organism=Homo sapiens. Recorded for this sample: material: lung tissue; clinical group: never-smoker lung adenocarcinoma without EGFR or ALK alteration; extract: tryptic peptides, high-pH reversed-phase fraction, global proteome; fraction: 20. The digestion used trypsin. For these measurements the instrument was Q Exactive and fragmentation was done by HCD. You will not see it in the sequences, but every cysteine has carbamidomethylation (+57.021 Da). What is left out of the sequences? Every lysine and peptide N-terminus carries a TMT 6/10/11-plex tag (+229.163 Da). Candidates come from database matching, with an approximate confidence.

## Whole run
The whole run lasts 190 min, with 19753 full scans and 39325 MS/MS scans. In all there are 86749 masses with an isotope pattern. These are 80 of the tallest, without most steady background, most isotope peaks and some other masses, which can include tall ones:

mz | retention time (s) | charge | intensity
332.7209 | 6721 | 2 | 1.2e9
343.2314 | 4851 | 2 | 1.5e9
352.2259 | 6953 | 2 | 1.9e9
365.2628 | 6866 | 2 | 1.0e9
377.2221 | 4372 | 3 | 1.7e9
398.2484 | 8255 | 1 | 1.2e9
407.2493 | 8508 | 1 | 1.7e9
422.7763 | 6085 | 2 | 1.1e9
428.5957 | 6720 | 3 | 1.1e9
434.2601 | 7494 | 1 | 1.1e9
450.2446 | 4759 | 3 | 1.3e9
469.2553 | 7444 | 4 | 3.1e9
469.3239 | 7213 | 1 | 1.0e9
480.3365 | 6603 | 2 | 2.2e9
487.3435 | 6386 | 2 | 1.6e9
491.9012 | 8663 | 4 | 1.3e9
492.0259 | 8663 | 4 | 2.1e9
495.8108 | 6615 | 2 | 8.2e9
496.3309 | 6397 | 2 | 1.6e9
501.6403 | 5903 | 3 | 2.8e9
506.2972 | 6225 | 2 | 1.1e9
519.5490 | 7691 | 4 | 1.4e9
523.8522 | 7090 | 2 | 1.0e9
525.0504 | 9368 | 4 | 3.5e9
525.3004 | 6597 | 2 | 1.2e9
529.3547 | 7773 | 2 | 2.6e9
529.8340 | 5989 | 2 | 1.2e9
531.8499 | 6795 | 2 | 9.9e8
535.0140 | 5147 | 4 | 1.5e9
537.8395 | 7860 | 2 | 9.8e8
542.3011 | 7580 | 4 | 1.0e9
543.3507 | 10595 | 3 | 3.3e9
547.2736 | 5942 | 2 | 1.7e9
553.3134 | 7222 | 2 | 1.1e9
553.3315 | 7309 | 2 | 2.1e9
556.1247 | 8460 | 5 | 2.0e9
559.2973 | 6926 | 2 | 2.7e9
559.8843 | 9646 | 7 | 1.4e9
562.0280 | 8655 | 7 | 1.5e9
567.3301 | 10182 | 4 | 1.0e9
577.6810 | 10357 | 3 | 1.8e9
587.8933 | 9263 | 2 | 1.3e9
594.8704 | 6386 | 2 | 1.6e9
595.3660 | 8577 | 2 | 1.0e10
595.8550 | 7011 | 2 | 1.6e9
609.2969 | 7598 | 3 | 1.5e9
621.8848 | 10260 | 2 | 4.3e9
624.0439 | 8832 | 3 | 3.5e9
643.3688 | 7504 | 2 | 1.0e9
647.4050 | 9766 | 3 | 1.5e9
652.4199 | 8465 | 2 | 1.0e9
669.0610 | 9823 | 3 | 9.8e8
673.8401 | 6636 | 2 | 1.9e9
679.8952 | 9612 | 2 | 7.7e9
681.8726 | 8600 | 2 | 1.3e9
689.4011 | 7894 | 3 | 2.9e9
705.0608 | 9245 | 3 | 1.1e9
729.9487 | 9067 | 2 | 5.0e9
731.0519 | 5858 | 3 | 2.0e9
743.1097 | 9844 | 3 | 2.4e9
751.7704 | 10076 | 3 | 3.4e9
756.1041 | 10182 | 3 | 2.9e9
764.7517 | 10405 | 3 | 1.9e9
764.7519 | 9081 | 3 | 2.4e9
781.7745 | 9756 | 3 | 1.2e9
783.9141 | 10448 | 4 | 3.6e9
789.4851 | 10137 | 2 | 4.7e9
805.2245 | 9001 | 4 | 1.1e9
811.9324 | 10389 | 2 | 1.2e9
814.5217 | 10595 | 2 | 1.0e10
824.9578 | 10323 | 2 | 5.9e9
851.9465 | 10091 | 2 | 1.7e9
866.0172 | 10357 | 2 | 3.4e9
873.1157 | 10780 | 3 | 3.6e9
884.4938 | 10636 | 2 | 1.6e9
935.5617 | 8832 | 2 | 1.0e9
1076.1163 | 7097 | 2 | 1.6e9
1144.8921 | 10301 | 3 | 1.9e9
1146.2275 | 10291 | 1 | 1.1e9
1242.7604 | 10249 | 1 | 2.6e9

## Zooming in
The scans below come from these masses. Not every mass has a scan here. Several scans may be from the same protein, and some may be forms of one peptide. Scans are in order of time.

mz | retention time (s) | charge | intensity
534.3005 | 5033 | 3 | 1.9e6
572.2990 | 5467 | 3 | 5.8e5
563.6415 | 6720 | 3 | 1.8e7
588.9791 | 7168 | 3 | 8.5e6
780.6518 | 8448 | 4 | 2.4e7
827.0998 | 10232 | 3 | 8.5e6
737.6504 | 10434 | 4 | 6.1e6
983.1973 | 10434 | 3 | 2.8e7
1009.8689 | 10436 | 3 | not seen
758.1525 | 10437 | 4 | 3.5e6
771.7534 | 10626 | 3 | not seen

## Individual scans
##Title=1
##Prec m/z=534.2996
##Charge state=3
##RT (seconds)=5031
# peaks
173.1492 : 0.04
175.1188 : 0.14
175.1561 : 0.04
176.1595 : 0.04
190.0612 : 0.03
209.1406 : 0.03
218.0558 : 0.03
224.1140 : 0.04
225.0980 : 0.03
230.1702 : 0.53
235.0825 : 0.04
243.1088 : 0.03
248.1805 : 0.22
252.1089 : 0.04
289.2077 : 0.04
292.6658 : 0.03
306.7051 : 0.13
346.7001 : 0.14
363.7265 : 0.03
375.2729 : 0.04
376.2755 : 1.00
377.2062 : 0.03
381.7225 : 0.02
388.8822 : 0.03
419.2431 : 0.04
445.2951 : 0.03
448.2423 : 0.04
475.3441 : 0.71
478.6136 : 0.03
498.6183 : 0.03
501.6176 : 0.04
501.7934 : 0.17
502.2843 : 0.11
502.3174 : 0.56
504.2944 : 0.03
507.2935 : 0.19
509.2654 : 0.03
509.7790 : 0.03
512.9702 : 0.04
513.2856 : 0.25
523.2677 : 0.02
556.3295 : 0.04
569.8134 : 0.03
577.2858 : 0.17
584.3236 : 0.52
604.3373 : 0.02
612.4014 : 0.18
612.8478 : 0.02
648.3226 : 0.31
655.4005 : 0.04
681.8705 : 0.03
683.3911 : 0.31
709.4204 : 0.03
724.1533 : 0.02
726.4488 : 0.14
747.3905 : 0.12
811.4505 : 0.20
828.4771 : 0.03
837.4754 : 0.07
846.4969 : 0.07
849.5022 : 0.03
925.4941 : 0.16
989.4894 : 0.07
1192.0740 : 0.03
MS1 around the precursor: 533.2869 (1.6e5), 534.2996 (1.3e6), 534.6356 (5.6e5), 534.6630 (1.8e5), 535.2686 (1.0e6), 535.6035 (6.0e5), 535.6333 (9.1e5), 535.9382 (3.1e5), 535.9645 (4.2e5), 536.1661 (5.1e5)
Peaks accounted for:
- 224.1140: internal NH-CO
- 230.1702: whole tag
- 243.1088: internal QN
- 252.1089: internal NH
- 306.7051: y3^2
- 363.7265: y4^2
- 376.2755: y1
- 377.2062: b1
- 419.2431: y5-NH3^2
- 448.2423: b2
- 475.3441: y2
- 504.2944: y7-NH3^2
- 512.9702: p-CH4SO^3
- 513.2856: b3-CH4SO
- 577.2858: b3
- 584.3236: b4-CH4SO
- 604.3373: y9-NH3^2
- 612.4014: y3
- 612.8478: y9^2
- 648.3226: b4
- 683.3911: b5-CH4SO
- 709.4204: y4-NH3
- 726.4488: y4
- 747.3905: b5
- 811.4505: b6-CH4SO
- 837.4754: y5-NH3
- 925.4941: b7-CH4SO
- 989.4894: b7
Candidate: M[Oxidation]AEAVQNHVK
Confidence: almost certain
From: Thioredoxin reductase 2, mitochondrial (TXNRD2, Q9NNW7)

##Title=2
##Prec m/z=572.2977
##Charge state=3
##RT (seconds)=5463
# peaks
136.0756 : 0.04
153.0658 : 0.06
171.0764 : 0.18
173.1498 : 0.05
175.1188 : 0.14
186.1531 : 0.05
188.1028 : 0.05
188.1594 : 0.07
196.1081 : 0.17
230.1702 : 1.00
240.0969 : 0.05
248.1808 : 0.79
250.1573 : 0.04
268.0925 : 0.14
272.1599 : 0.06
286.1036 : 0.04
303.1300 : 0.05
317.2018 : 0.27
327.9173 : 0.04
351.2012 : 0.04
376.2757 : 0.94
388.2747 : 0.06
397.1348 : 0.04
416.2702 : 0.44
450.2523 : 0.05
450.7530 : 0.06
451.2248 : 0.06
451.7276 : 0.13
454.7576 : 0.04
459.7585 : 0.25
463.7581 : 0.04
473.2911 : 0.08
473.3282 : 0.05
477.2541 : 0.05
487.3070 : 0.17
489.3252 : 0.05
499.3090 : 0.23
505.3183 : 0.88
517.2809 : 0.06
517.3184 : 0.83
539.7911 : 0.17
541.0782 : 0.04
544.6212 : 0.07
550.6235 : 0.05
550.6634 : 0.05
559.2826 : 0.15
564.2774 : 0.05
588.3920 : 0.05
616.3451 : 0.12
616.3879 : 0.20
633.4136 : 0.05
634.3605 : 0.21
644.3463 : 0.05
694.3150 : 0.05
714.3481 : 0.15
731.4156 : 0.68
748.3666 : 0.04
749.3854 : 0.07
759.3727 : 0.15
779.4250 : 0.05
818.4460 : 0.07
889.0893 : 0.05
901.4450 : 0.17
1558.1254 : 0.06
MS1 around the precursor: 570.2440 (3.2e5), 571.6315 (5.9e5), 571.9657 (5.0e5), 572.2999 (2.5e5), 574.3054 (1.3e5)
Peaks accounted for:
- 230.1702: whole tag
- 317.2018: b1
- 376.2757: y1
- 388.2747: a2
- 416.2702: b2
- 487.3070: y2-H2O
- 489.3252: a3
- 499.3090: b3-H2O
- 505.3183: y2
- 517.3184: b3
- 550.6235: p-CH4SO^3
- 588.3920: a4
- 616.3451: y3-H2O
- 616.3879: b4
- 634.3605: y3
- 731.4156: b5
- 749.3854: y4
- 818.4460: b6
Candidate: SVTVDSM[Oxidation]DEEK with an M+1 precursor
Confidence: highly likely
From: Transcription initiation factor IIE subunit beta (GTF2E2, P29084)

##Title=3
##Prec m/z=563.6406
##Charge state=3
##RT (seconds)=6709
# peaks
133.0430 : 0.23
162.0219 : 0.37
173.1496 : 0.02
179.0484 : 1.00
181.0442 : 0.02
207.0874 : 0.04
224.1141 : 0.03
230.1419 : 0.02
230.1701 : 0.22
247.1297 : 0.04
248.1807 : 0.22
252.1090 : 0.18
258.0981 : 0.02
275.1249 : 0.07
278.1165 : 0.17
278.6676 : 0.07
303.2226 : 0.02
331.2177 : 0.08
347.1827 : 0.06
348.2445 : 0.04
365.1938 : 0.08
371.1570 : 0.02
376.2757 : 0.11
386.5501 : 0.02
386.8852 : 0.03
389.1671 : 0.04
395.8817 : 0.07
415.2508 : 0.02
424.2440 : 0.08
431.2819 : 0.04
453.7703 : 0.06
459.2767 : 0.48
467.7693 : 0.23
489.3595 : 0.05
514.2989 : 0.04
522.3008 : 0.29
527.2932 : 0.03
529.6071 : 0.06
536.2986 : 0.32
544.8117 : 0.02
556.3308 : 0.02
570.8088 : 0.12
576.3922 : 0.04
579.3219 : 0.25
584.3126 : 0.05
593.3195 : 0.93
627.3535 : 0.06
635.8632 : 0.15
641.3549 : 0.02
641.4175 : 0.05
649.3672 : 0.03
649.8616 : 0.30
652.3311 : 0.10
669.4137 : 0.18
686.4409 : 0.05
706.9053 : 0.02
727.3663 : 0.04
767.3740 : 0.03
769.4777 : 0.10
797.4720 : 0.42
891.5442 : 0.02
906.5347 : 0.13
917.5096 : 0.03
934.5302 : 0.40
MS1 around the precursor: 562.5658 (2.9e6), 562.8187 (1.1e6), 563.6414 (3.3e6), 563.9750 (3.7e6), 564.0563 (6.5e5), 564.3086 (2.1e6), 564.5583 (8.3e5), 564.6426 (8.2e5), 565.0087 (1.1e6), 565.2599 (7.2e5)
Peaks accounted for:
- 133.0430: imm. C(cam)
- 179.0484: y1
- 224.1141: internal HN-CO
- 230.1701: whole tag
- 247.1297: internal HH-CO
- 252.1090: internal HN
- 275.1249: internal HH
- 278.1165: y2
- 303.2226: a1
- 331.2177: b1
- 365.1938: internal HNL
- 389.1671: internal HHN
- 431.2819: a2
- 459.2767: b2
- 467.7693: b6^2
- 527.2932: b7-H2O^2
- 536.2986: b7^2
- 556.3308: b3
- 584.3126: b8-H2O^2
- 593.3195: b8^2
- 641.3549: b9-NH3^2
- 641.4175: a4
- 649.8616: b9^2
- 669.4137: b4
- 727.3663: internal PLQHHN
- 769.4777: a5
- 797.4720: b5
- 906.5347: a6
- 917.5096: b6-NH3
- 934.5302: b6
Candidate: TQPLQHHNLLVC
Confidence: almost certain
From: HLA class II histocompatibility antigen, DRB1 beta chain (HLA-DRB1, P01911) (or a close relative)

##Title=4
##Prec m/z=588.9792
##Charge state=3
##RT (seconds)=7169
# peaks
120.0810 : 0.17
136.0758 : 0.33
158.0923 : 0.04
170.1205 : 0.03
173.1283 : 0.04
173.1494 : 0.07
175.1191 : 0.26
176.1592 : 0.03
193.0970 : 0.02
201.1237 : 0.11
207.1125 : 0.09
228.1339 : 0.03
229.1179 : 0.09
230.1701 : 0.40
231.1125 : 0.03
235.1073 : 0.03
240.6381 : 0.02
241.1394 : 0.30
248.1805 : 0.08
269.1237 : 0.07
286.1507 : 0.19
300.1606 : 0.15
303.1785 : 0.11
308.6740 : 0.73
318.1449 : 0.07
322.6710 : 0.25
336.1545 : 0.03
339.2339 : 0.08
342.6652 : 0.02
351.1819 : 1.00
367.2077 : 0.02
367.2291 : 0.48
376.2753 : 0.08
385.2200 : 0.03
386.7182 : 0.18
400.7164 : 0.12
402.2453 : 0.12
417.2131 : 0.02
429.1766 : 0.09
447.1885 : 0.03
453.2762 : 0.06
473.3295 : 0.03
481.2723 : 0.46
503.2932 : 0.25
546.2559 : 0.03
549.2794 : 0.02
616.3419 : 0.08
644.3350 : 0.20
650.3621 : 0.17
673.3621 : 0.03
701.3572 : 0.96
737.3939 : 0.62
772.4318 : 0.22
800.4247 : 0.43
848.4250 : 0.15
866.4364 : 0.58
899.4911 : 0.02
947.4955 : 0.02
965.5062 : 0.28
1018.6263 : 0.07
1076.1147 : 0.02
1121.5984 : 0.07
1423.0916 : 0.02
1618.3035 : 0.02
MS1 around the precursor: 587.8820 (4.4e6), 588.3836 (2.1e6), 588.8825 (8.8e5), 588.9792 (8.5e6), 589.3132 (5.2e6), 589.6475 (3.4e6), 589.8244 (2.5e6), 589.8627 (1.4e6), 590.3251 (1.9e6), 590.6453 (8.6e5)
Peaks accounted for:
- 120.0810: imm. F
- 136.0758: imm. Y
- 158.0923: y1-NH3
- 173.1283: internal TV-CO
- 175.1191: y1
- 201.1237: internal TV
- 207.1125: internal SF-CO
- 228.1339: internal VQ
- 229.1179: internal VE
- 230.1701: whole tag
- 235.1073: internal SF
- 241.1394: b2^2
- 286.1507: y2-NH3
- 303.1785: y2
- 318.1449: internal SFT-H2O
- 322.6710: b3^2
- 336.1545: internal SFT
- 339.2339: a1
- 342.6652: b4-NH3^2
- 351.1819: b4^2
- 367.2291: b1
- 385.2200: y3-NH3
- 400.7164: b5^2
- 402.2453: y3
- 453.2762: a2
- 481.2723: b2
- 503.2932: y4
- 549.2794: b8-H2O^2
- 616.3419: a3
- 644.3350: b3
- 650.3621: y5
- 673.3621: a4
- 701.3572: b4
- 737.3939: y6
- 772.4318: a5
- 800.4247: b5
- 848.4250: y7-H2O
- 866.4364: y7
- 899.4911: b6
- 947.4955: y8-H2O
- 965.5062: y8
- 1121.5984: y10
Candidate: HNYGVVESFTVQR
Confidence: almost certain
From: HLA class II histocompatibility antigen, DRB1 beta chain (HLA-DRB1, P01911)

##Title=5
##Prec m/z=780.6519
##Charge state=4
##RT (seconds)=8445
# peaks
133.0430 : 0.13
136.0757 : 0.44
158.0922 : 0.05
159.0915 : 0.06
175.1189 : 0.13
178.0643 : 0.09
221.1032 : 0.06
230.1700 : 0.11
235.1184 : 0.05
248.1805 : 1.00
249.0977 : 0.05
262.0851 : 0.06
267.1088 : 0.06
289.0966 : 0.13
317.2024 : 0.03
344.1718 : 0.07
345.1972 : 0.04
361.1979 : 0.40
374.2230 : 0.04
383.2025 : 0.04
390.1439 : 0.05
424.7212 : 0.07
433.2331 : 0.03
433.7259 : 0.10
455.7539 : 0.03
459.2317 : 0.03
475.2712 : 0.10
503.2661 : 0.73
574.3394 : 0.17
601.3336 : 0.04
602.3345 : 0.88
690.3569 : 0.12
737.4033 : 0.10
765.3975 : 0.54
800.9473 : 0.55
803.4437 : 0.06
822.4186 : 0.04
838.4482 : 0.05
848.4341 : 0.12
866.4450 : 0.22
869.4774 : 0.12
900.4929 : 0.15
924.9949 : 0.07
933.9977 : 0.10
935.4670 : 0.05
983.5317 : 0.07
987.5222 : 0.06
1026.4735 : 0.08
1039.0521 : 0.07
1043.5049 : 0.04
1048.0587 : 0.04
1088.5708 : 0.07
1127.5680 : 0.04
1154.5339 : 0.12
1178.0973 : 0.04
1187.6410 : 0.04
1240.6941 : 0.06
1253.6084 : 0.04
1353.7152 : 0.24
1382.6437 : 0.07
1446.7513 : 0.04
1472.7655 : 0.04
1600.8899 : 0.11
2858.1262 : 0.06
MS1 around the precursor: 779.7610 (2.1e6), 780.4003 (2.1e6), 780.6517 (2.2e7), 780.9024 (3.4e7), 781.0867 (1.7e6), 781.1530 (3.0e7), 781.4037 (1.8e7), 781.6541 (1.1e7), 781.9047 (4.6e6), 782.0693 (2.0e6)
Peaks accounted for:
- 133.0430: imm. C(cam)
- 136.0757: imm. Y
- 158.0922: y1-NH3
- 159.0915: imm. W
- 175.1189: y1
- 230.1700: whole tag
- 235.1184: internal HP
- 249.0977: internal EH-H2O
- 262.0851: internal TC
- 267.1088: internal EH
- 289.0966: internal CQ
- 317.2024: b1
- 374.2230: b2
- 390.1439: internal TCQ
- 475.2712: a3
- 503.2661: b3
- 574.3394: a4
- 602.3345: b4
- 737.4033: a5
- 765.3975: b5
- 838.4482: a6
- 848.4341: b6-H2O
- 866.4450: b6
- 1026.4735: b7
- 1154.5339: b8
- 1253.6084: b9
- 1382.6437: b10
Candidate: SGEVYTCQVEHPSVTSPLTVEWRAR with an M+2 precursor
Confidence: highly likely
From: HLA class II histocompatibility antigen, DRB1 beta chain (HLA-DRB1, P01911)

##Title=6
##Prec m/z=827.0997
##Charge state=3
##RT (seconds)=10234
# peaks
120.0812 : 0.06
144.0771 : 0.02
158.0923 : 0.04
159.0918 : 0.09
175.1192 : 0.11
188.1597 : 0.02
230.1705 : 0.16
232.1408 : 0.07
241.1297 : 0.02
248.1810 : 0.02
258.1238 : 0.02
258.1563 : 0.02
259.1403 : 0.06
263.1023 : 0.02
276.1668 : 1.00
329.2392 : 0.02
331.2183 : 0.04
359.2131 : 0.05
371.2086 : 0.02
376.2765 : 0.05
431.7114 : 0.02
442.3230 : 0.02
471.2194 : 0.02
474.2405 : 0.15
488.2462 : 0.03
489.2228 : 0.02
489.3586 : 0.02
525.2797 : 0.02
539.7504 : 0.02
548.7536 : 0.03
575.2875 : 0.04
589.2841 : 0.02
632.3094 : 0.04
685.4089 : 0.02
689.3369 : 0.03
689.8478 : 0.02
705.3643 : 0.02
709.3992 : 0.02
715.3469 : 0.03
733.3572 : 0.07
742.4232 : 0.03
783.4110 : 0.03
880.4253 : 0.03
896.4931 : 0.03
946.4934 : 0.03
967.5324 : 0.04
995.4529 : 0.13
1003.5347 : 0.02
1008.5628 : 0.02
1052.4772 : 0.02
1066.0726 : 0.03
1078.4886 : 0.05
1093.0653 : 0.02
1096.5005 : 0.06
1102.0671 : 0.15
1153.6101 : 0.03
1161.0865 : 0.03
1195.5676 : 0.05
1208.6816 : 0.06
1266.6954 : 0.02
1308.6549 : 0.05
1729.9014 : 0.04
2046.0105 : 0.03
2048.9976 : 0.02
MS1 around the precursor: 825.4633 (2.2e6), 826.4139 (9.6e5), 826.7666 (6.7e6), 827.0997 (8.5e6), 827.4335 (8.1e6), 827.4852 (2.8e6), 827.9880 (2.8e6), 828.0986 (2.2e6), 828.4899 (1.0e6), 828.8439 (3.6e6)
Peaks accounted for:
- 120.0812: imm. F
- 158.0923: y1-NH3
- 159.0918: imm. W
- 175.1192: y1
- 230.1705: whole tag
- 258.1238: internal WA
- 258.1563: y2-H2O
- 259.1403: y2-NH3
- 263.1023: internal FD
- 276.1668: y2
- 331.2183: a1
- 359.2131: b1
- 371.2086: internal LWA
- 471.2194: y4-NH3
- 474.2405: b2
- 488.2462: y4
- 575.2875: b3
- 632.3094: b4
- 705.3643: a5
- 715.3469: b5-H2O
- 733.3572: b5
- 742.4232: y13^2
- 783.4110: y7-NH3
- 880.4253: b6
- 896.4931: y8-NH3
- 946.4934: b15^2
- 967.5324: y9-NH3
- 995.4529: b7
- 1078.4886: b8-H2O
- 1093.0653: b18-H2O^2
- 1096.5005: b8
- 1102.0671: b18^2
- 1153.6101: y10-NH3
- 1195.5676: b9
- 1266.6954: y11-NH3
- 1308.6549: b10
Candidate: EDTGTFDTVLWAIGRVPDTR with an M+1 precursor
Confidence: almost certain
From: Thioredoxin reductase 2, mitochondrial (TXNRD2, Q9NNW7)

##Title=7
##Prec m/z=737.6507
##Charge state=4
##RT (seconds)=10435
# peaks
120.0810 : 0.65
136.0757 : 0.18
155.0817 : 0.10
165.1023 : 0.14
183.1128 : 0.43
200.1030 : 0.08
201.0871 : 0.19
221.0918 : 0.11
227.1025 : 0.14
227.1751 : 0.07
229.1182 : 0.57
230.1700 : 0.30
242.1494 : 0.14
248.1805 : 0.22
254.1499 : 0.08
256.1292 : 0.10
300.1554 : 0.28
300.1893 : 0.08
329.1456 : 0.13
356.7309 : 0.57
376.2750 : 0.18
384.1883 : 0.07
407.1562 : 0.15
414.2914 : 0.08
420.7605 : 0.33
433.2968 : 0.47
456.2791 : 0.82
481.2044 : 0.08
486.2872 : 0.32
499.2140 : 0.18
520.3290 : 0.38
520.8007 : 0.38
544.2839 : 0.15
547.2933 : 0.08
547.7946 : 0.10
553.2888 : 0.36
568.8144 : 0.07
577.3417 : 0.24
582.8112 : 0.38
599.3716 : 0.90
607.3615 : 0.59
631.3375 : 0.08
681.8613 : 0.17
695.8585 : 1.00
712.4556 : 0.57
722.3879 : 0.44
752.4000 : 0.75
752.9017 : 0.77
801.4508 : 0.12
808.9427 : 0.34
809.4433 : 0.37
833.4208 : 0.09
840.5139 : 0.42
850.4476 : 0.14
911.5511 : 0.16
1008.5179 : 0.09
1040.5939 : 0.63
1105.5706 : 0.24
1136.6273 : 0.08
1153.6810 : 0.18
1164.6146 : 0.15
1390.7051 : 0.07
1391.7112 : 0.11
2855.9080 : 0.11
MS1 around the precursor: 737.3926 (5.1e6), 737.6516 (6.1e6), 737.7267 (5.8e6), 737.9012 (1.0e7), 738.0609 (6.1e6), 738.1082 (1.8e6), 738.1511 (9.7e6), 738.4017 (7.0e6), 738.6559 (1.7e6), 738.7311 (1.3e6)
Peaks accounted for:
- 136.0757: imm. Y
- 230.1700: whole tag
- 256.1292: internal PGT
- 329.1456: internal QAE
- 376.2750: y1
- 384.1883: internal PGTQ
- 407.1562: internal YGAD
- 433.2968: y2
- 486.2872: b3
- 499.2140: internal PGTQD
- 520.3290: y3
- 544.2839: y9-H2O^2
- 553.2888: y9^2
- 599.3716: b4
- 607.3615: y4
- 712.4556: b5
- 722.3879: y5
- 833.4208: y6-NH3
- 840.5139: b6
- 850.4476: y6
- 911.5511: b7
- 1008.5179: y8
- 1040.5939: b8
- 1105.5706: y9
- 1153.6810: b9
Candidate: AGQILQAELLAVYGADPGTQDSSGK
Confidence: almost certain
From: ARF GTPase-activating protein GIT2 (GIT2, Q14161)

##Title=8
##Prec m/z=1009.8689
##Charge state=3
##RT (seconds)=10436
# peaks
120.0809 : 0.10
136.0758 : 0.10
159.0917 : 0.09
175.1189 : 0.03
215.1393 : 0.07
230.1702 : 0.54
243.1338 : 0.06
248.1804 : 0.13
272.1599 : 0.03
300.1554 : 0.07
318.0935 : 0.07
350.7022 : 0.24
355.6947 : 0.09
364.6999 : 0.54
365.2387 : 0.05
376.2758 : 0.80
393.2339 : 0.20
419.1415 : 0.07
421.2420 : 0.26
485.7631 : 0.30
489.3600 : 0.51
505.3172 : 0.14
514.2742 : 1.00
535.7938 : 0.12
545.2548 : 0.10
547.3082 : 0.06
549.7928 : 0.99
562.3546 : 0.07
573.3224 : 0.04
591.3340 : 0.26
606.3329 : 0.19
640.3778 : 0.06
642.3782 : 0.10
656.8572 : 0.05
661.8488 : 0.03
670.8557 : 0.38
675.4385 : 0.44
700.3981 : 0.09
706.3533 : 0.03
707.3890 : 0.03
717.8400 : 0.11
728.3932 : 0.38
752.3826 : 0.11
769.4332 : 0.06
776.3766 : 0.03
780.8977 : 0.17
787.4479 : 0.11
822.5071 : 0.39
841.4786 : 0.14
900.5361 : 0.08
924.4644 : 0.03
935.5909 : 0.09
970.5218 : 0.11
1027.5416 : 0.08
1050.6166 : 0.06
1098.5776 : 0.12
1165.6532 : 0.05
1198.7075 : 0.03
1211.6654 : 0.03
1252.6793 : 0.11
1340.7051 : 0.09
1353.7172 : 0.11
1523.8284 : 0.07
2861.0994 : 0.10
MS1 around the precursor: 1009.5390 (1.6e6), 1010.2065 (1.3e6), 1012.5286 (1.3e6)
Peaks accounted for:
- 120.0809: imm. F
- 136.0758: imm. Y
- 159.0917: imm. W
- 215.1393: internal IT
- 230.1702: whole tag
- 243.1338: internal IE
- 272.1599: internal GIT
- 300.1554: internal IEG
- 318.0935: internal SDD
- 355.6947: b4-H2O^2
- 364.6999: b4^2
- 365.2387: a1
- 376.2758: y1
- 393.2339: b1
- 419.1415: internal TSDD
- 421.2420: b5^2
- 485.7631: b6^2
- 489.3600: y2
- 514.2742: b7^2
- 549.7928: b8^2
- 573.3224: b3-H2O
- 591.3340: b3
- 606.3329: b9^2
- 661.8488: b10-H2O^2
- 670.8557: b10^2
- 675.4385: y3
- 700.3981: a4
- 728.3932: b4
- 752.3826: b11^2
- 780.8977: b12^2
- 822.5071: y4
- 841.4786: b5
- 935.5909: y5
- 970.5218: b6
- 1027.5416: b7
- 1050.6166: y6
- 1098.5776: b8
- 1165.6532: y7
- 1211.6654: b9
- 1252.6793: y8
- 1340.7051: b10
- 1353.7172: y9
- 1523.8284: y11
Candidate: YPTHIEGALEYGITSDDIFWLK with an M+1 precursor
Confidence: almost certain
From: Thioredoxin reductase 2, mitochondrial (TXNRD2, Q9NNW7)

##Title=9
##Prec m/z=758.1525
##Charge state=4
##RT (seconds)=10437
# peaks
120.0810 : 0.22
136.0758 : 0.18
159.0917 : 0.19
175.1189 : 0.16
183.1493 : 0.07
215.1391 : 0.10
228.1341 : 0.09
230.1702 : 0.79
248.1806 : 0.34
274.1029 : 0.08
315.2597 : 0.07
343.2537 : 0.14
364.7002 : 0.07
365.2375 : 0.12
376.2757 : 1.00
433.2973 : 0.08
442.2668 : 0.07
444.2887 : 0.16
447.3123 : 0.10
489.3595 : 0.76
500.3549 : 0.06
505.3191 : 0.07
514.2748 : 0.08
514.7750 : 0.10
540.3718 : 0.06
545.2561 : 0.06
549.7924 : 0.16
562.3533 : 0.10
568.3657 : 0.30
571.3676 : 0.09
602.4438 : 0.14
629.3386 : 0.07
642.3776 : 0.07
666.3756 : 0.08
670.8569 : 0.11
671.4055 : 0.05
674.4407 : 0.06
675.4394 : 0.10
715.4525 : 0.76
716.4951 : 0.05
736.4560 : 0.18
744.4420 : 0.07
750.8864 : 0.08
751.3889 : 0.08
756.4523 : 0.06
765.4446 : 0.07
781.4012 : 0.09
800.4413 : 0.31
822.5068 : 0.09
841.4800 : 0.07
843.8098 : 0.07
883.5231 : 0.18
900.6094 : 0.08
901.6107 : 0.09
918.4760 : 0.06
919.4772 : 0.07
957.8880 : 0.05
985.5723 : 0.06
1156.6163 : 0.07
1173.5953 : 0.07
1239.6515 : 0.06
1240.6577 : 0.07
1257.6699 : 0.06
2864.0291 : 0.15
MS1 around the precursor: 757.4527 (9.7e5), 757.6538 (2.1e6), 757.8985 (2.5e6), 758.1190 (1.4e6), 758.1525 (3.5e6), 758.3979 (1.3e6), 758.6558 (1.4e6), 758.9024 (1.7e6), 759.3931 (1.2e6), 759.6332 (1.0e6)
Peaks accounted for:
- 120.0810: imm. F
- 136.0758: imm. Y
- 159.0917: imm. W
- 230.1702: whole tag
- 364.7002: b4^2
- 365.2375: a1
- 376.2757: y1
- 489.3595: y2
- 514.2748: b7^2
- 514.7750: b7^2 13C
- 549.7924: b8^2
- 670.8569: b10^2
- 675.4394: y3
- 822.5068: y4
- 841.4800: b5
Candidate: YPTHIEGALEYGITSDDIFWLK with an M+3 precursor
Confidence: highly likely
From: Thioredoxin reductase 2, mitochondrial (TXNRD2, Q9NNW7)

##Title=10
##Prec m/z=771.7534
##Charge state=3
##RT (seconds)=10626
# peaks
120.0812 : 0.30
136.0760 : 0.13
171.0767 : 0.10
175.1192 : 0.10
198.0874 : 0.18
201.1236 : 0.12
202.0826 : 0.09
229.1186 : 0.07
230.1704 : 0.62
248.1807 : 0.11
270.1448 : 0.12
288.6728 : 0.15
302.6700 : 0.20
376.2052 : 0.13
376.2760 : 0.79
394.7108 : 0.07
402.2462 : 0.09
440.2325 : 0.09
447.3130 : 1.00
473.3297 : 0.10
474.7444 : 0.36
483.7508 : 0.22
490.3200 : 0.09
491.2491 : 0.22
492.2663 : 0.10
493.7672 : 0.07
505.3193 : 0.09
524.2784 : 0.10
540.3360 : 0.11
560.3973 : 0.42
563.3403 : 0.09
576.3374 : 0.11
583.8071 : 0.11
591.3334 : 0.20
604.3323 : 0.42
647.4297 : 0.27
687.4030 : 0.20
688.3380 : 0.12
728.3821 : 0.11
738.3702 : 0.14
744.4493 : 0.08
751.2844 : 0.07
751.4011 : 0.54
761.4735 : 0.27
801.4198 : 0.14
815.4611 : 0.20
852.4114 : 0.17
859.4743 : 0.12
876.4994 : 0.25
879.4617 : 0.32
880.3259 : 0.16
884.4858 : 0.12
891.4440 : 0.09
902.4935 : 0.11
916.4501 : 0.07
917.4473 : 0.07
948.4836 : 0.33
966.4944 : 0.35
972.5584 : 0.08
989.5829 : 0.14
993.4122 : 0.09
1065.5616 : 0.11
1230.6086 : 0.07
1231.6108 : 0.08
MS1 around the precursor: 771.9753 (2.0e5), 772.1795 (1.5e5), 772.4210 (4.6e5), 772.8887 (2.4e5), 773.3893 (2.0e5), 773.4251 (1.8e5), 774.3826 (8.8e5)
Peaks accounted for:
- 120.0812: imm. F
- 201.1236: internal VT
- 202.0826: internal NS
- 229.1186: internal LD
- 230.1704: whole tag
- 376.2760: y1
- 447.3130: y2
- 491.2491: b2
- 540.3360: b3-CH4SO
- 560.3973: y3
- 576.3374: a3
- 604.3323: b3
- 647.4297: y4
- 687.4030: b4-CH4SO
- 744.4493: y5-NH3
- 751.4011: b4
- 761.4735: y5
- 815.4611: b5-CH4SO
- 859.4743: y6-NH3
- 876.4994: y6
- 879.4617: b5
- 902.4935: b6-CH4SO
- 948.4836: b6-H2O
- 966.4944: b6
- 972.5584: y7-NH3
- 989.5829: y7
- 1065.5616: b7
Candidate: M[Oxidation]NLFQSVTSALDNSLAK
Confidence: almost certain
From: 2-oxoisovalerate dehydrogenase subunit beta, mitochondrial (BCKDHB, P21953)

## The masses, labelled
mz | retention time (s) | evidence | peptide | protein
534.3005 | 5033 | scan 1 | M[Oxidation]AEAVQNHVK | TXNRD2
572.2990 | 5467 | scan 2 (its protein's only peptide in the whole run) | SVTVDSM[Oxidation]DEEK with an M+1 precursor | GTF2E2 (rests on one peptide)
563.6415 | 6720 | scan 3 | TQPLQHHNLLVC | HLA-DRB1 (or a close relative)
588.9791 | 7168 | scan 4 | HNYGVVESFTVQR | HLA-DRB1
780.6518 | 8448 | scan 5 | SGEVYTCQVEHPSVTSPLTVEWRAR with an M+2 precursor | HLA-DRB1
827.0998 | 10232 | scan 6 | EDTGTFDTVLWAIGRVPDTR with an M+1 precursor | TXNRD2
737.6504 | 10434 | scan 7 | AGQILQAELLAVYGADPGTQDSSGK | GIT2
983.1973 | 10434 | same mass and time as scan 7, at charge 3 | AGQILQAELLAVYGADPGTQDSSGK | GIT2
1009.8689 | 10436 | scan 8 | YPTHIEGALEYGITSDDIFWLK with an M+1 precursor | TXNRD2
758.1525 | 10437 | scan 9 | YPTHIEGALEYGITSDDIFWLK with an M+3 precursor | TXNRD2
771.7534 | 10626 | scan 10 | M[Oxidation]NLFQSVTSALDNSLAK | BCKDHB

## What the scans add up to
- Scans 1, 6, 8 and 9: 3 peptides of Thioredoxin reductase 2, mitochondrial (TXNRD2, Q9NNW7). These scans cover residues 128-137, 194-215 and 304-323 of its 524 residues.
- Scans 3, 4 and 5: 3 peptides of HLA class II histocompatibility antigen, DRB1 beta chain (HLA-DRB1, P01911). These scans cover residues 110-122, 135-146 and 196-220 of its 266 residues. 1 of the peptides could also come from a close relative.